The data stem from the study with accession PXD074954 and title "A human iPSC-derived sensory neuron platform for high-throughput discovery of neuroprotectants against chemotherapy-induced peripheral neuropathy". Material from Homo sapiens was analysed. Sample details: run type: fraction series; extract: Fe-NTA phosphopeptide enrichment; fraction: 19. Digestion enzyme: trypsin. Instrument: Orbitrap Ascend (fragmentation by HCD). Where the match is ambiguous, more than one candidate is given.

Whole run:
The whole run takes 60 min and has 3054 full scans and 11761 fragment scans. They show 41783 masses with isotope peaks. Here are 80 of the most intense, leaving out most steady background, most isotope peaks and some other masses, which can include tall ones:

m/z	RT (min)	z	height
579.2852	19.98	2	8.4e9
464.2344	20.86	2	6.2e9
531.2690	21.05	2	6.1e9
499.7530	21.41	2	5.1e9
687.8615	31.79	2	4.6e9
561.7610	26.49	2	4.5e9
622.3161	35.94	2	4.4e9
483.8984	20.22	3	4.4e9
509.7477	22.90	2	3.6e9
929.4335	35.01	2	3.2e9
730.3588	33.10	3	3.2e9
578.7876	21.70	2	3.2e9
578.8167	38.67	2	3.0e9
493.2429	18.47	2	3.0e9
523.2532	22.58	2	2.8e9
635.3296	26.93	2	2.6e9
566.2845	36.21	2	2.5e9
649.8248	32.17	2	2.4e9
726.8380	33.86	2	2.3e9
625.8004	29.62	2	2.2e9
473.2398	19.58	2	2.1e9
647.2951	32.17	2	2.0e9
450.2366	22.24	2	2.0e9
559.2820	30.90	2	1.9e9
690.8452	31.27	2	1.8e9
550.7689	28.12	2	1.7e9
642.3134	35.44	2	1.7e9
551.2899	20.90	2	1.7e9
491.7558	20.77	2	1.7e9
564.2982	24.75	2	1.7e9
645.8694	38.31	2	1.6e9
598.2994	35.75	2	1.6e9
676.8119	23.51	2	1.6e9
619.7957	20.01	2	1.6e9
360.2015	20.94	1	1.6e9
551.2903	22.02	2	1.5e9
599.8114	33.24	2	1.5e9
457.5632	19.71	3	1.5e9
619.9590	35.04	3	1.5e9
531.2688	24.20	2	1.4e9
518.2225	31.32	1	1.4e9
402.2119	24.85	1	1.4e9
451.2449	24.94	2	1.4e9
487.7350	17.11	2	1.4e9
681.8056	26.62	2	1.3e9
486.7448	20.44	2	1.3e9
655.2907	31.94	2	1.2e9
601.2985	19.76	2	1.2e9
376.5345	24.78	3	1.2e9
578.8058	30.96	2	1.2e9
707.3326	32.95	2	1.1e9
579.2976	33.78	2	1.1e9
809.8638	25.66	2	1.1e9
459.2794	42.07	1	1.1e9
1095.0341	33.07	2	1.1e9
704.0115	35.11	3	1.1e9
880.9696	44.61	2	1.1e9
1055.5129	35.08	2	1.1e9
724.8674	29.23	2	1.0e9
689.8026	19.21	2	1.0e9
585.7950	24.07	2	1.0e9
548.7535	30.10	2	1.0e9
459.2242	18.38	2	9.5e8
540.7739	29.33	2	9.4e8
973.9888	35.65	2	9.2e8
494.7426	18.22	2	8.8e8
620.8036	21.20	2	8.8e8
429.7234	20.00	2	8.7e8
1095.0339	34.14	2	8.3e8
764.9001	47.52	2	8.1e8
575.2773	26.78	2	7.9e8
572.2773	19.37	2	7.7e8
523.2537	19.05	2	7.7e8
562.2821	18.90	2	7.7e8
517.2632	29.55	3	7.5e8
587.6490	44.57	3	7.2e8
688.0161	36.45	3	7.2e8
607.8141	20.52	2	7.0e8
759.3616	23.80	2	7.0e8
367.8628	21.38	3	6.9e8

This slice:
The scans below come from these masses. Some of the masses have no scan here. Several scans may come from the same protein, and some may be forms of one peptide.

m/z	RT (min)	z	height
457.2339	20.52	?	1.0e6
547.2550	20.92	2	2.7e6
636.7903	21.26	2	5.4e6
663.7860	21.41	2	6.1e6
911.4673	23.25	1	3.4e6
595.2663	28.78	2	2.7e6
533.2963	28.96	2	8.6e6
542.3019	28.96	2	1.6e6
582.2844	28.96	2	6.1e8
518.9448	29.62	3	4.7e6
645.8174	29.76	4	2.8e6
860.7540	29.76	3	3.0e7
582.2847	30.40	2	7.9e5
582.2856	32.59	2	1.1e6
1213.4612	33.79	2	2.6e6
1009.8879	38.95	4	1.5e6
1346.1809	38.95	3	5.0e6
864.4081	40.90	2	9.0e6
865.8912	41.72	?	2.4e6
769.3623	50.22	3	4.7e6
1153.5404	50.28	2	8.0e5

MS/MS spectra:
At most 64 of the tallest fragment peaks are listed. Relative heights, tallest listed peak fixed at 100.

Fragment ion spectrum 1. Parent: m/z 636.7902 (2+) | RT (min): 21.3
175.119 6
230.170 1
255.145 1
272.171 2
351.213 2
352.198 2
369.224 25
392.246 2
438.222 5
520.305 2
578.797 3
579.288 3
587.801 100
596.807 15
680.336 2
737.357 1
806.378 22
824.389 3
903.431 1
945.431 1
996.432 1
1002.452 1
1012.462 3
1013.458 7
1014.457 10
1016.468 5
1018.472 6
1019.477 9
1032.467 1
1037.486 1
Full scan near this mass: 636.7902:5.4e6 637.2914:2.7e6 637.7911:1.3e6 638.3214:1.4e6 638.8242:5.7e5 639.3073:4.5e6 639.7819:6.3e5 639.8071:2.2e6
Top hit: [TMTpro]-SQC[Carbamidomethyl]GS[Phospho]PPR
Certainty: very strong
Protein: Rho GTPase-activating protein 12 (ARHGAP12, Q8IWW6)
Matched peaks: y1 175.119; y2 272.171; y3 369.224; b1 392.246; b2 520.305; b3 680.336; b4 737.357; y2-NH3 255.145; y3-H2O 351.213; y3-NH3 352.198; b5-H3PO4 806.378; b6-H3PO4 903.431; precursor-H3PO4++ 587.801

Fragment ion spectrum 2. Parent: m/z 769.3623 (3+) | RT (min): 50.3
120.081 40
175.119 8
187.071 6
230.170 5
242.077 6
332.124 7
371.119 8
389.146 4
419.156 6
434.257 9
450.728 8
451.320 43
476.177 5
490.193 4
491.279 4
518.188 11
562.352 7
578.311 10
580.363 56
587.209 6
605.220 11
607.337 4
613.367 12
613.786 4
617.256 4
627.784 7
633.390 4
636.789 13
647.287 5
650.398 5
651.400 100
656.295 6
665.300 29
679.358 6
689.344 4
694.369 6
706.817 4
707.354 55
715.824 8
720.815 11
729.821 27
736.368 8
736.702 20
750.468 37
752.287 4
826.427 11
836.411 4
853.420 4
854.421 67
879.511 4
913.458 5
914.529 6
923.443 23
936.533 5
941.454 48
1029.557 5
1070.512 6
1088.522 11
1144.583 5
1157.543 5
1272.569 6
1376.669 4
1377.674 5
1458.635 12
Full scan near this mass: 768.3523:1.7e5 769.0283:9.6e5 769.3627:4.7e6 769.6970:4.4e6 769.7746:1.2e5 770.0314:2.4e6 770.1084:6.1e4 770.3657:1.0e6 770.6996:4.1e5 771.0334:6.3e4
Top hit: [TMTpro]-EGSEFSFS[Phospho]DGEVAEK[TMTpro]
Certainty: very strong
Protein: Serine/threonine-protein kinase RIO2 (RIOK2, Q9BVS4)
Matched peaks: y1 451.320; y2 580.363; y3 651.400; y4 750.468; y5 879.511; y6 936.533; b1 434.257; b2 491.279; b3 578.311; b4 707.354; b5 854.421; b6 941.454; b7 1088.522; y2-H2O 562.352; y3-H2O 633.390; b4-H2O 689.344; b5-H2O 836.411; b6-H2O 923.443; b7-H2O 1070.512; b8-H3PO4 1157.543; b9-H3PO4 1272.569; b11-H3PO4 1458.635; a4 679.358; a5 826.427; a6 913.458; precursor-H3PO4+++ 736.702; internal GE 187.071; F immonium 120.081

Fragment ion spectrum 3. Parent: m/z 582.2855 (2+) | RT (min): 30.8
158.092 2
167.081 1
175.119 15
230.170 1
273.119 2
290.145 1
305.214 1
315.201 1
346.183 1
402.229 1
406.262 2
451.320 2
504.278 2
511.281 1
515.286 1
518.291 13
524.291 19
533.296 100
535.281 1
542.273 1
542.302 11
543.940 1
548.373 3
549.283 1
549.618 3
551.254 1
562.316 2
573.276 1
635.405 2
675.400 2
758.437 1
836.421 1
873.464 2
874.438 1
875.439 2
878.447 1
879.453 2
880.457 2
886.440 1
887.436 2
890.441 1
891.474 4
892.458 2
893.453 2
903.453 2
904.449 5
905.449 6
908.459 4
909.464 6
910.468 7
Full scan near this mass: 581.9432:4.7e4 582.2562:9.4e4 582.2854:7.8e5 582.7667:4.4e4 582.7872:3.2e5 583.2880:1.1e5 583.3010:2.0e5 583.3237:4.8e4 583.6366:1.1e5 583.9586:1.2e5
Top hit: [TMTpro]-TSS[Phospho]LTDR
Certainty: weak
Next best: [TMTpro]-TS[Phospho]SLTDR (weak)
Same sequence; the site is what is uncertain.
Protein: Long-chain-fatty-acid--CoA ligase ACSBG1 (ACSBG1, Q96GR2)
Matched peaks for the leading candidate: y1 175.119; y2 290.145; y4 504.278; b1 406.262; y1-NH3 158.092; y2-NH3 273.119; b3-H3PO4 562.316; b4-H3PO4 675.400; b6-H3PO4 891.474; precursor-H3PO4++ 533.296; precursor-H2O++ 573.276; intact tag 305.214

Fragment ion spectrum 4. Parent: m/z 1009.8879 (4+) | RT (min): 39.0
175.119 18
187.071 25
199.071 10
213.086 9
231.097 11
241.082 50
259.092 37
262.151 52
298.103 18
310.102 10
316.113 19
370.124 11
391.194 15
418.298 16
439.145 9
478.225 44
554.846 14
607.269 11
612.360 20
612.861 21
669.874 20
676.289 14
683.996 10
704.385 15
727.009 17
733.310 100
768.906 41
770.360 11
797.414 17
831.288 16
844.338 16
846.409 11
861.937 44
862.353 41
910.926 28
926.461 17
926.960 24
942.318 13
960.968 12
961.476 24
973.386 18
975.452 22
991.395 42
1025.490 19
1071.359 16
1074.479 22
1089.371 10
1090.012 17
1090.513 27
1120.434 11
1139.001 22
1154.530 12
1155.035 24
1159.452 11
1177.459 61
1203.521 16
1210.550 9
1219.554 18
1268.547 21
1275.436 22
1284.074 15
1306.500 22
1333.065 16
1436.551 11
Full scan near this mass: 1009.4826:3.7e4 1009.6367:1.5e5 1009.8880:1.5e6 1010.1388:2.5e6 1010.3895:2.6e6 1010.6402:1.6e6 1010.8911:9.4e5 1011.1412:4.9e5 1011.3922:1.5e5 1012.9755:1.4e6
Top hit: [TMTpro]-IEK[TMTpro]EDDS[Phospho]EGEES[Phospho]EEEEEGEEEGS[Phospho]ESESR
Certainty: very strong
Protein: SWI/SNF-related matrix-associated actin-dependent regulator of chromatin subfamily A member 4 (SMARCA4, P51532)
Matched peaks: y1 175.119; y2 262.151; y3 391.194; y4 478.225; y5 607.269; y7 831.288; y9 1089.371; y11 1275.436; b1 418.298; b4++ 554.846; b5++ 612.360; b6++ 669.874; b9++ 846.409; b10++ 910.926; b11++ 975.452; y6-H3PO4 676.289; y7-H3PO4 733.310; y8-H3PO4 862.353; y8-H2O 942.318; y9-H3PO4 991.395; y9-H2O 1071.359; y10-H3PO4 1120.434; y11-H3PO4 1177.459; y12-H3PO4 1306.500; b7-H3PO4++ 704.385; b8-H3PO4++ 768.906; b9-H3PO4++ 797.414; b10-H3PO4++ 861.937; b11-H3PO4++ 926.461; b13-H3PO4++ 1074.479; b14-H3PO4++ 1139.001; b15-H3PO4++ 1203.521; internal EG 187.071; internal EE-CO 231.097; internal EE-H2O 241.082; internal EE 259.092; internal EGE-H2O 298.103; internal EGE 316.113; b5++ isotope 612.861; b11-H3PO4++ isotope 926.960

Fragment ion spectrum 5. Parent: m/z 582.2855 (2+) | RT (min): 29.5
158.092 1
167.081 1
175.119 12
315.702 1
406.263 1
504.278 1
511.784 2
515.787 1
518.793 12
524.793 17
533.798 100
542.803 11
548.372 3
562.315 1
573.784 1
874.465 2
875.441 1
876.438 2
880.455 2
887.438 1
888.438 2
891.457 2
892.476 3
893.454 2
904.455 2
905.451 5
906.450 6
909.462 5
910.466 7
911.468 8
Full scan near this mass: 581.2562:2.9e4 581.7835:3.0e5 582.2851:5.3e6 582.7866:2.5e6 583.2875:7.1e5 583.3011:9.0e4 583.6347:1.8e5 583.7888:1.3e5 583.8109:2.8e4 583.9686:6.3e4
Top hit: [TMTpro]-TS[Phospho]SLTDR
Certainty: weak
Next best: [TMTpro]-TSS[Phospho]LTDR (weak)
Same sequence; the site is what is uncertain.
Protein: Long-chain-fatty-acid--CoA ligase ACSBG1 (ACSBG1, Q96GR2)
Matched peaks for the leading candidate: y1 175.119; y4 504.278; b1 406.263; y1-NH3 158.092; b3-H3PO4 562.315; b6-H3PO4 891.457

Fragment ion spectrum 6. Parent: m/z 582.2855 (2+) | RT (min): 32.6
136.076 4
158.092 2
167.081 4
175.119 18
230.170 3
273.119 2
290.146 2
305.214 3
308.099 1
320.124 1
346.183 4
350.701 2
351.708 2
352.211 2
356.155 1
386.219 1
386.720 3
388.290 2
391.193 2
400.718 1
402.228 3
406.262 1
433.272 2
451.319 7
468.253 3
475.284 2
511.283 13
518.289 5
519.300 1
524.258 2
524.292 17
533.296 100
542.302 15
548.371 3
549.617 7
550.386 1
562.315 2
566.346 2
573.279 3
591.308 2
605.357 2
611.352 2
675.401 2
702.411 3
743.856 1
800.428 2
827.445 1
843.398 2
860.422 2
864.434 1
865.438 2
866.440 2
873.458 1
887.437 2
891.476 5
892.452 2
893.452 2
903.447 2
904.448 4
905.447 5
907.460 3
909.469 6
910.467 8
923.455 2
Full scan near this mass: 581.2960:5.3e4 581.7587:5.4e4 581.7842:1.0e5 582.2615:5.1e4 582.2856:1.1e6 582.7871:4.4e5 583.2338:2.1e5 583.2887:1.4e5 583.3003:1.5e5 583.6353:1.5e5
Top hit: [TMTpro]-TS[Phospho]SLTDR
Certainty: strong
Protein: Long-chain-fatty-acid--CoA ligase ACSBG1 (ACSBG1, Q96GR2)
Matched peaks: y1 175.119; y2 290.146; y3 391.193; y5 591.308; b1 406.262; y1-NH3 158.092; y2-NH3 273.119; b2-H3PO4 475.284; b3-H3PO4 562.315; b4-H3PO4 675.401; b6-H3PO4 891.476; precursor-H3PO4++ 533.296; precursor-H2O++ 573.279; intact tag 305.214

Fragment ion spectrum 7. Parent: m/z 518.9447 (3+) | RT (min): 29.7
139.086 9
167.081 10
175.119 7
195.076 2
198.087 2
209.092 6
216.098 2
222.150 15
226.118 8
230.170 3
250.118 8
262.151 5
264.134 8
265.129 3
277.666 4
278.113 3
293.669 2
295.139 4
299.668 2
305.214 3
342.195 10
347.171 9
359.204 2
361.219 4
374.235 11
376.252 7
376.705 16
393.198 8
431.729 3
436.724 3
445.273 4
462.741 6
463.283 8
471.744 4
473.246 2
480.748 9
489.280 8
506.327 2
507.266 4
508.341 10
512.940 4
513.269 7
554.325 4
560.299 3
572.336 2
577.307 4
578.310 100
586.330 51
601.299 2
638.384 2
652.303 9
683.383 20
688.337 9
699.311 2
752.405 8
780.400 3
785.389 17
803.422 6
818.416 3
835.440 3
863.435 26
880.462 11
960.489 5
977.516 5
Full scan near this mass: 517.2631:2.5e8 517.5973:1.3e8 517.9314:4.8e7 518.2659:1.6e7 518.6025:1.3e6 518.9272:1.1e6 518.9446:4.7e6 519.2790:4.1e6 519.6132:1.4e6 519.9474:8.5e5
Top hit: [TMTpro]-ASDPQS[Dehydrated]PPQVSR
Certainty: strong
Protein: Serine/threonine-protein kinase TAO1 (TAOK1, Q7L7X3)
Matched peaks: y1 175.119; y2 262.151; y3 361.219; y4 489.280; y5 586.330; y5++ 293.669; y6 683.383; y6++ 342.195; y7 752.405; y7++ 376.705; y8 880.462; y9 977.516; b1 376.252; b2 463.283; b3 578.310; b5 803.422; y8-NH3 863.435; y8-H2O++ 431.729; y9-NH3 960.489; y9-NH3++ 480.748; b2-H2O 445.273; b3-H2O 560.299; precursor-H2O+++ 512.940; precursor-NH3+++ 513.269; internal S[Dehydrated]P-CO 139.086; internal S[Dehydrated]P 167.081; internal QS[Dehydrated] 198.087; internal PQ 226.118; internal S[Dehydrated]PP 264.134; internal PQS[Dehydrated] 295.139; intact tag 305.214

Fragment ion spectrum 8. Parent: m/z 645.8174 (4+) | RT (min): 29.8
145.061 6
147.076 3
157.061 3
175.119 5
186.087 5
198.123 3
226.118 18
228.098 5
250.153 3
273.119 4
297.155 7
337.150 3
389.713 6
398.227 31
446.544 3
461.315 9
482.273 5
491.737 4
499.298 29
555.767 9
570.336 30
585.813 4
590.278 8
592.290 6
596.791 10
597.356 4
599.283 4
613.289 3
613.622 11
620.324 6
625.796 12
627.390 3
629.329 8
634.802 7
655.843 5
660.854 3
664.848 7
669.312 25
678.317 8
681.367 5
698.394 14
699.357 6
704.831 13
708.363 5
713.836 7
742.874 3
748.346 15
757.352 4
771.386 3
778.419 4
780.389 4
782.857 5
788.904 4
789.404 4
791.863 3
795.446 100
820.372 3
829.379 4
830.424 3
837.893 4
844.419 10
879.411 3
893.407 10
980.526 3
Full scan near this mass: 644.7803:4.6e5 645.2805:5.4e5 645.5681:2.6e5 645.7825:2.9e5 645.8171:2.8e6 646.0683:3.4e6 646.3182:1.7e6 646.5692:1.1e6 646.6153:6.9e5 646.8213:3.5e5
Top hit: [TMTpro]-RPS[Phospho]QEQSASASSGQPQAPLNR
Certainty: strong
Protein: FK506-binding protein 15 (FKBP15, Q5T1M5)
Matched peaks: y1 175.119; y4 499.298; y4++ 250.153; y5 570.336; y6 698.394; y7 795.446; y7++ 398.227; y9 980.526; b1 461.315; b5++ 491.737; b6++ 555.767; b7++ 599.283; b8++ 634.802; b9++ 678.317; b10++ 713.836; b11++ 757.352; b13++ 829.379; b14++ 893.407; y4-NH3 482.273; y6-NH3 681.367; y7-NH3 778.419; y7-NH3++ 389.713; b3-H3PO4 627.390; b7-H2O++ 590.278; b8-H3PO4++ 585.813; b8-H2O++ 625.796; b9-H3PO4++ 629.329; b9-H2O++ 669.312; b10-H3PO4++ 664.848; b10-H2O++ 704.831; b11-H3PO4++ 708.363; b11-H2O++ 748.346; b12-H2O++ 791.863; b13-H3PO4++ 780.389; b13-H2O++ 820.372; b14-H3PO4++ 844.419; internal SG 145.061; internal GQ 186.087; internal QP-CO 198.123; internal QP 226.118; internal SGQ 273.119; internal PQA 297.155

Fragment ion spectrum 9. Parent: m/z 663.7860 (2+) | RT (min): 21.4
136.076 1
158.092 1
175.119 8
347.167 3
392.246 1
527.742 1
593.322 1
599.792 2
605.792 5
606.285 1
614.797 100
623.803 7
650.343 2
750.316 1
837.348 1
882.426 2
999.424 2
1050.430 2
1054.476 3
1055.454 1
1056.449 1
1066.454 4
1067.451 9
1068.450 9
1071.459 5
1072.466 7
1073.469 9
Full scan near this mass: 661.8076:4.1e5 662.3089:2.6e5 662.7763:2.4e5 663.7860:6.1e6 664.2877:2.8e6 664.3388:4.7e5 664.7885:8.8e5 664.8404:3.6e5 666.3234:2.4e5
Top hit: [TMTpro]-SSGGGYS[Phospho]GDR
Certainty: very strong
Protein: TATA-binding protein-associated factor 2N (TAF15, Q92804)
Matched peaks: y1 175.119; y3 347.167; b1 392.246; b4 593.322; b5 650.343; y1-NH3 158.092; y8-H3PO4 750.316; y9-H3PO4 837.348; b7-H3PO4 882.426; b9-H3PO4 1054.476; precursor-H3PO4++ 614.797; Y immonium 136.076

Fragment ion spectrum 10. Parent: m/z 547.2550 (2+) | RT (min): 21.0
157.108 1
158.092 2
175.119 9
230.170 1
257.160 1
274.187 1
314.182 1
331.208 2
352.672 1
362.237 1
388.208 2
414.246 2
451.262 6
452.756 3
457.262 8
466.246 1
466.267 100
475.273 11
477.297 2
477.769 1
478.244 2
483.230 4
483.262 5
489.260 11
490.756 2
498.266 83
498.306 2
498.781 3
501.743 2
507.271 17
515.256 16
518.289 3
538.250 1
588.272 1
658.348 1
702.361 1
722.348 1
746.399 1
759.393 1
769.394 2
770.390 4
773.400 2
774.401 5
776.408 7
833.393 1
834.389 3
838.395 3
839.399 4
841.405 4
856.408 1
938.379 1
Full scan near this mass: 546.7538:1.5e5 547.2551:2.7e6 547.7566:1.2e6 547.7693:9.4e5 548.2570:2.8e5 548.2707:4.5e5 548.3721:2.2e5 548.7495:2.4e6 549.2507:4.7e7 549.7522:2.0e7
Top hit: [TMTpro]-GSS[Phospho]M[Oxidation]GVR
Certainty: weak
Next best: [TMTpro]-GS[Phospho]SM[Oxidation]GVR (weak)
Same sequence; the site is what is uncertain.
Protein: Serine/threonine-protein kinase TAO1 (TAOK1, Q7L7X3)
Matched peaks for the leading candidate: y1 175.119; y2 274.187; y3 331.208; y4 478.244; b1 362.237; y1-H2O 157.108; y1-NH3 158.092; y2-NH3 257.160; y3-NH3 314.182; y4-CH4SO 414.246; b3-H3PO4 518.289; b5-H3PO4 722.348; a3 588.272; precursor-H3PO4++ 498.266; precursor-CH4SO++ 515.256; precursor-H2O++ 538.250

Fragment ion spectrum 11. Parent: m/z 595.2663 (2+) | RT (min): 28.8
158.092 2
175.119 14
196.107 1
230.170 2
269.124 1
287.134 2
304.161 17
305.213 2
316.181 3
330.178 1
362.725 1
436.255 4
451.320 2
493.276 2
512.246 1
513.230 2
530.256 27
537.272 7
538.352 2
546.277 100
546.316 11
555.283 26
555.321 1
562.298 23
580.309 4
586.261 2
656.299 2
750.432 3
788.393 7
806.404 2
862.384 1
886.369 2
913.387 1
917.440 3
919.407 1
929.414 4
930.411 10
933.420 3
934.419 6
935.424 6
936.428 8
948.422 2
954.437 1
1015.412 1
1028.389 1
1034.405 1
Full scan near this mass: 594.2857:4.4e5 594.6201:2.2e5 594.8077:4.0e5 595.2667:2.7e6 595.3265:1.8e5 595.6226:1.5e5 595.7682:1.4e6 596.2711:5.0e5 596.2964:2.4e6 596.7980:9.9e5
Top hit: [TMTpro]-MGS[Phospho]PEER
Certainty: very strong
Protein: Rab3 GTPase-activating protein catalytic subunit (RAB3GAP1, Q15042)
Matched peaks: y1 175.119; y2 304.161; y4 530.256; b1 436.255; b2 493.276; b5 886.369; b6 1015.412; y1-NH3 158.092; y2-NH3 287.134; y4-H2O 512.246; y4-NH3 513.230; y6-H3PO4 656.299; b3-H3PO4 562.298; b5-H3PO4 788.393; b6-H3PO4 917.440; precursor-H3PO4++ 546.277; precursor-H2O++ 586.261; intact tag 305.213

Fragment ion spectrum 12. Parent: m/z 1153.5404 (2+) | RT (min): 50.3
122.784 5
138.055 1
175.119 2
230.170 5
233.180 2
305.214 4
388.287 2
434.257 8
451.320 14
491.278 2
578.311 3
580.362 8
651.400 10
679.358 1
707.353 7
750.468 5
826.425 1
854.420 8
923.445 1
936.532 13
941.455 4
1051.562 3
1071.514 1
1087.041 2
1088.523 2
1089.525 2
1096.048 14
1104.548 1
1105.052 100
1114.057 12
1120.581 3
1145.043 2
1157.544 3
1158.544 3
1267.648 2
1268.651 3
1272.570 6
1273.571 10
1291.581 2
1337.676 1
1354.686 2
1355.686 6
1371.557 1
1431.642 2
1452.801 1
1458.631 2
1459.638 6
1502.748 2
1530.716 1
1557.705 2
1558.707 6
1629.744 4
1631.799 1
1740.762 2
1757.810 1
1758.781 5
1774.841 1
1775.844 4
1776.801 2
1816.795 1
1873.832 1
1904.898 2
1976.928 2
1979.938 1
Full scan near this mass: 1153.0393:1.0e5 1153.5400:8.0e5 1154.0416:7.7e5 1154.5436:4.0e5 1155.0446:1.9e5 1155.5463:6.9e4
Same neutral mass as scan 2, at another charge and at about the same time. The peaks in common include that scan's b5, b6, b7, y1, y2, y3, y4 and y6.
Top hit: [TMTpro]-EGSEFSFS[Phospho]DGEVAEK[TMTpro]
Certainty: very strong
Protein: Serine/threonine-protein kinase RIO2 (RIOK2, Q9BVS4)
Matched peaks: y1 451.320; y2 580.362; y3 651.400; y4 750.468; y6 936.532; y7 1051.562; b1 434.257; b2 491.278; b3 578.311; b4 707.353; b5 854.420; b6 941.455; b7 1088.523; y8-H3PO4 1120.581; y9-H3PO4 1267.648; y10-H3PO4 1354.686; y14-H3PO4 1774.841; b6-H2O 923.445; b8-H3PO4 1157.544; b9-H3PO4 1272.570; b11-H3PO4 1458.631; b12-H3PO4 1557.705; a4 679.358; a5 826.425; precursor-H3PO4++ 1104.548; intact tag 305.214; b7 isotope 1089.525; b8-H3PO4 isotope 1158.544; y9-H3PO4 isotope 1268.651

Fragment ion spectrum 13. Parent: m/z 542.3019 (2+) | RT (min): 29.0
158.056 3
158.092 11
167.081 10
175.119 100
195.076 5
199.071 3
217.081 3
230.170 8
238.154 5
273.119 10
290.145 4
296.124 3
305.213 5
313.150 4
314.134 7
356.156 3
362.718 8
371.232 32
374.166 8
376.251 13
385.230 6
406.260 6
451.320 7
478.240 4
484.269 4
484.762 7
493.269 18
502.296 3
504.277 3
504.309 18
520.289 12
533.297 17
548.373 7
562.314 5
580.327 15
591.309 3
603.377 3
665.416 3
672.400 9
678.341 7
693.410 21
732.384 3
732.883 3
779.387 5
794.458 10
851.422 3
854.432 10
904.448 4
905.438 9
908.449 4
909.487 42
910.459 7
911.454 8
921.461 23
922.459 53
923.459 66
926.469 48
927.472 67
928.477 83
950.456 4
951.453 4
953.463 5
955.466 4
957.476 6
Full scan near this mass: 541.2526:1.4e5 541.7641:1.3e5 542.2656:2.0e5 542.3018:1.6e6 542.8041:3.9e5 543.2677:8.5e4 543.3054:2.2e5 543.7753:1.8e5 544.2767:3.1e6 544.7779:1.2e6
Against scan 6, this peptide measures about 79.97 Da lighter. Shared peaks include scan 6's b1, y1, y2 and y5.
Top hit: [TMTpro]-TSSLTDR
Certainty: very strong
Protein: Long-chain-fatty-acid--CoA ligase ACSBG1 (ACSBG1, Q96GR2)
Matched peaks: y1 175.119; y2 290.145; y4 504.277; y5 591.309; y6 678.341; b1 406.260; b3 580.327; b4 693.410; b5 794.458; b6 909.487; y1-NH3 158.092; y2-NH3 273.119; y3-NH3 374.166; b3-H2O 562.314; a4 665.416; precursor-H2O++ 533.297; intact tag 305.213

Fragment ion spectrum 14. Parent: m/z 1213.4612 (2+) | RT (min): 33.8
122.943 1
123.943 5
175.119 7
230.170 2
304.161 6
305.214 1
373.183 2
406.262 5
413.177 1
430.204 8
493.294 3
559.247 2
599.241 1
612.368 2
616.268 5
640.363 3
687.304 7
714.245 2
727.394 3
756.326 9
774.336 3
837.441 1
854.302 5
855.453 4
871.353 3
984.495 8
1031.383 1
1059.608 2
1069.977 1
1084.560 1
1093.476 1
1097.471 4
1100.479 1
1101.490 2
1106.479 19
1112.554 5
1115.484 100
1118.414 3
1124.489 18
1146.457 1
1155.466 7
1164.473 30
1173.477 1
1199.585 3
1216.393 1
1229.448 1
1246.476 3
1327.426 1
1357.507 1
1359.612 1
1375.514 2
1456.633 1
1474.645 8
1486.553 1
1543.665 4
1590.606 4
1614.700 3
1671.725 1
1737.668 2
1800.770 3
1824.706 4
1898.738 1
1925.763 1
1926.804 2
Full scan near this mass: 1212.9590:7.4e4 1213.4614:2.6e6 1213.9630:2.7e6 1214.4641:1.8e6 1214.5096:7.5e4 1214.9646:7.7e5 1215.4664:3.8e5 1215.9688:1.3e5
Top hit: [TMTpro]-TSFSQEQSC[Carbamidomethyl]DS[Phospho]AGEGS[Phospho]ER
Certainty: very strong
Protein: Rho GTPase-activating protein 12 (ARHGAP12, Q8IWW6)
Matched peaks: y1 175.119; y2 304.161; y6 714.245; b1 406.262; b2 493.294; b3 640.363; b4 727.394; b5 855.453; b6 984.495; b7 1112.554; b8 1199.585; b9 1359.612; b10 1474.645; b14 1898.738; y3-H3PO4 373.183; y4-H3PO4 430.204; y5-H3PO4 559.247; y6-H3PO4 616.268; y7-H3PO4 687.304; y8-H3PO4 854.302; y11-H3PO4 1216.393; b5-H2O 837.441; b10-H2O 1456.633; b11-H3PO4 1543.665; b12-H3PO4 1614.700; b13-H3PO4 1671.725; b14-H3PO4 1800.770; a3 612.368; a7 1084.560; precursor-H3PO4++ 1164.473; intact tag 305.214

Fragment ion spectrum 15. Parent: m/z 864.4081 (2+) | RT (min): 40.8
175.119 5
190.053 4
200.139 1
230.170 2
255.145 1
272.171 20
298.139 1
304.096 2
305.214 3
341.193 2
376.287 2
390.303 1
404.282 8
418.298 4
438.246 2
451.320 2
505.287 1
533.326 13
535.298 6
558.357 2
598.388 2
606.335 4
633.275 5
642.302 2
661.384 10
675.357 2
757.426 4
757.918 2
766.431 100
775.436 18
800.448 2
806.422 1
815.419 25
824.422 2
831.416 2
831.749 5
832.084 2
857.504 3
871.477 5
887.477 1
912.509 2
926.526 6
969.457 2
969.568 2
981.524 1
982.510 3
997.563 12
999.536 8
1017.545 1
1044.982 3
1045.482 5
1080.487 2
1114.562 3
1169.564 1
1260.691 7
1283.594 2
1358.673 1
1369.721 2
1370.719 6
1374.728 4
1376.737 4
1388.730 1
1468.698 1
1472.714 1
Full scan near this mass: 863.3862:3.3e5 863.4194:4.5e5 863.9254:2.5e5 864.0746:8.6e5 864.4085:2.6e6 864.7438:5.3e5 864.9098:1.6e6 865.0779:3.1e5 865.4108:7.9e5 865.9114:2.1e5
Top hit: [TMTpro]-LDQPVS[Phospho]APPS[Phospho]PR
Certainty: very strong
Protein: Coiled-coil domain-containing protein 6 (CCDC6, Q16204)
Matched peaks: y1 175.119; y2 272.171; y5 633.275; b1 418.298; b2 533.326; b3 661.384; b5 857.504; y2-NH3 255.145; y3-H3PO4 341.193; y4-H3PO4 438.246; y5-H3PO4 535.298; y6-H3PO4 606.335; y9-H3PO4 969.457; b6-H3PO4 926.526; b7-H3PO4 997.563; b10-H3PO4 1358.673; a1 390.303; precursor-H3PO4++ 815.419; intact tag 305.214

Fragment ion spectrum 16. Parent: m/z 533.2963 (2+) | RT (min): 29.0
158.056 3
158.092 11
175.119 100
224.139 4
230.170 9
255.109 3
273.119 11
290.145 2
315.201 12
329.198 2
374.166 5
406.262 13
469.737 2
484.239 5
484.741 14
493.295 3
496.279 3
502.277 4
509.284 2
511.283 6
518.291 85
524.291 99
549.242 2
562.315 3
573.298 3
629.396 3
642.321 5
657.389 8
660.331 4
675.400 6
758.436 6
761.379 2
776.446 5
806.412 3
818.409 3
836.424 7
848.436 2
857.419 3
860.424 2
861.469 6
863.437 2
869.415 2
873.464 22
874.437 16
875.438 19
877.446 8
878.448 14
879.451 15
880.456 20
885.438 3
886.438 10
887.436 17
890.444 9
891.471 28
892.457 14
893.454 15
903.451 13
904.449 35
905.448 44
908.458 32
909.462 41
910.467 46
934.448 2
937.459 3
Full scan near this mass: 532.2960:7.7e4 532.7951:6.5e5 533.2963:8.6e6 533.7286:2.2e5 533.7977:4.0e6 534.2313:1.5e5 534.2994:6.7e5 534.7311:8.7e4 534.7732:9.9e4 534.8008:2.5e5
Compared with scan 13, this peptide measures about 18.01 Da lighter. Shared peaks include scan 13's b1, y1 and y2. Moved by the same mass: that scan's b3 to 562.315, b4 to 675.400, b5 to 776.446, b6 to 891.471, y5 to 573.298.
Top hit: [TMTpro]-TSS[Dehydrated]LTDR
Certainty: strong
Protein: Long-chain-fatty-acid--CoA ligase ACSBG1 (ACSBG1, Q96GR2)
Matched peaks: y1 175.119; y2 290.145; y5 573.298; y6 660.331; b1 406.262; b2 493.295; b3 562.315; b4 675.400; b5 776.446; b6 891.471; y1-NH3 158.092; y2-NH3 273.119; y3-NH3 374.166; y6-H2O 642.321; b4-H2O 657.389; b5-H2O 758.436; b6-H2O 873.464; precursor-H2O++ 524.291

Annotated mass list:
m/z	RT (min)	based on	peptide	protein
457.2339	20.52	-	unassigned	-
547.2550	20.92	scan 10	[TMTpro]-GSS[Phospho]M[Oxidation]GVR (site uncertain)	TAOK1
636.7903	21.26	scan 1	[TMTpro]-SQC[Carbamidomethyl]GS[Phospho]PPR	ARHGAP12
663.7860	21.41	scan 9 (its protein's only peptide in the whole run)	[TMTpro]-SSGGGYS[Phospho]GDR	TAF15 (rests on one peptide)
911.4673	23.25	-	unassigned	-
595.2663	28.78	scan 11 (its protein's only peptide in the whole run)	[TMTpro]-MGS[Phospho]PEER	RAB3GAP1 (rests on one peptide)
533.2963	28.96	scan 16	[TMTpro]-TSS[Dehydrated]LTDR	ACSBG1
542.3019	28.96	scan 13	[TMTpro]-TSSLTDR	ACSBG1
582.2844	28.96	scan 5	[TMTpro]-TS[Phospho]SLTDR (site uncertain)	ACSBG1
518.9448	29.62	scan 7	[TMTpro]-ASDPQS[Dehydrated]PPQVSR	TAOK1
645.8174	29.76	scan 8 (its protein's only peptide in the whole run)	[TMTpro]-RPS[Phospho]QEQSASASSGQPQAPLNR	FKBP15 (rests on one peptide)
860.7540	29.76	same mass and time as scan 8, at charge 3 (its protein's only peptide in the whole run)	[TMTpro]-RPS[Phospho]QEQSASASSGQPQAPLNR	FKBP15 (rests on one peptide)
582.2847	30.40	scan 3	[TMTpro]-TSS[Phospho]LTDR (site uncertain)	ACSBG1
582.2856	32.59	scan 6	[TMTpro]-TS[Phospho]SLTDR	ACSBG1
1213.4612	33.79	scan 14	[TMTpro]-TSFSQEQSC[Carbamidomethyl]DS[Phospho]AGEGS[Phospho]ER	ARHGAP12
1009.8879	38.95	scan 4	[TMTpro]-IEK[TMTpro]EDDS[Phospho]EGEES[Phospho]EEEEEGEEEGS[Phospho]ESESR	SMARCA4
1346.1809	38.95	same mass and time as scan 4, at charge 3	[TMTpro]-IEK[TMTpro]EDDS[Phospho]EGEES[Phospho]EEEEEGEEEGS[Phospho]ESESR	SMARCA4
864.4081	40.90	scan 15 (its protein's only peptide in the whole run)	[TMTpro]-LDQPVS[Phospho]APPS[Phospho]PR	CCDC6 (rests on one peptide)
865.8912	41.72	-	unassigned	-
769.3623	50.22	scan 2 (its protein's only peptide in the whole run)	[TMTpro]-EGSEFSFS[Phospho]DGEVAEK[TMTpro]	RIOK2 (rests on one peptide)
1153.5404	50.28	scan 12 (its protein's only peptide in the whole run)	[TMTpro]-EGSEFSFS[Phospho]DGEVAEK[TMTpro]	RIOK2 (rests on one peptide)

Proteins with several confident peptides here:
- Scans 1 and 14: 2 peptides of Rho GTPase-activating protein 12 (ARHGAP12, Q8IWW6). These scans cover residues 191-208 and 334-341 of its 846 residues.
- Scans 7 and 10: 2 peptides of Serine/threonine-protein kinase TAO1 (TAOK1, Q7L7X3). These scans cover residues 416-427 and 957-963 of its 1001 residues.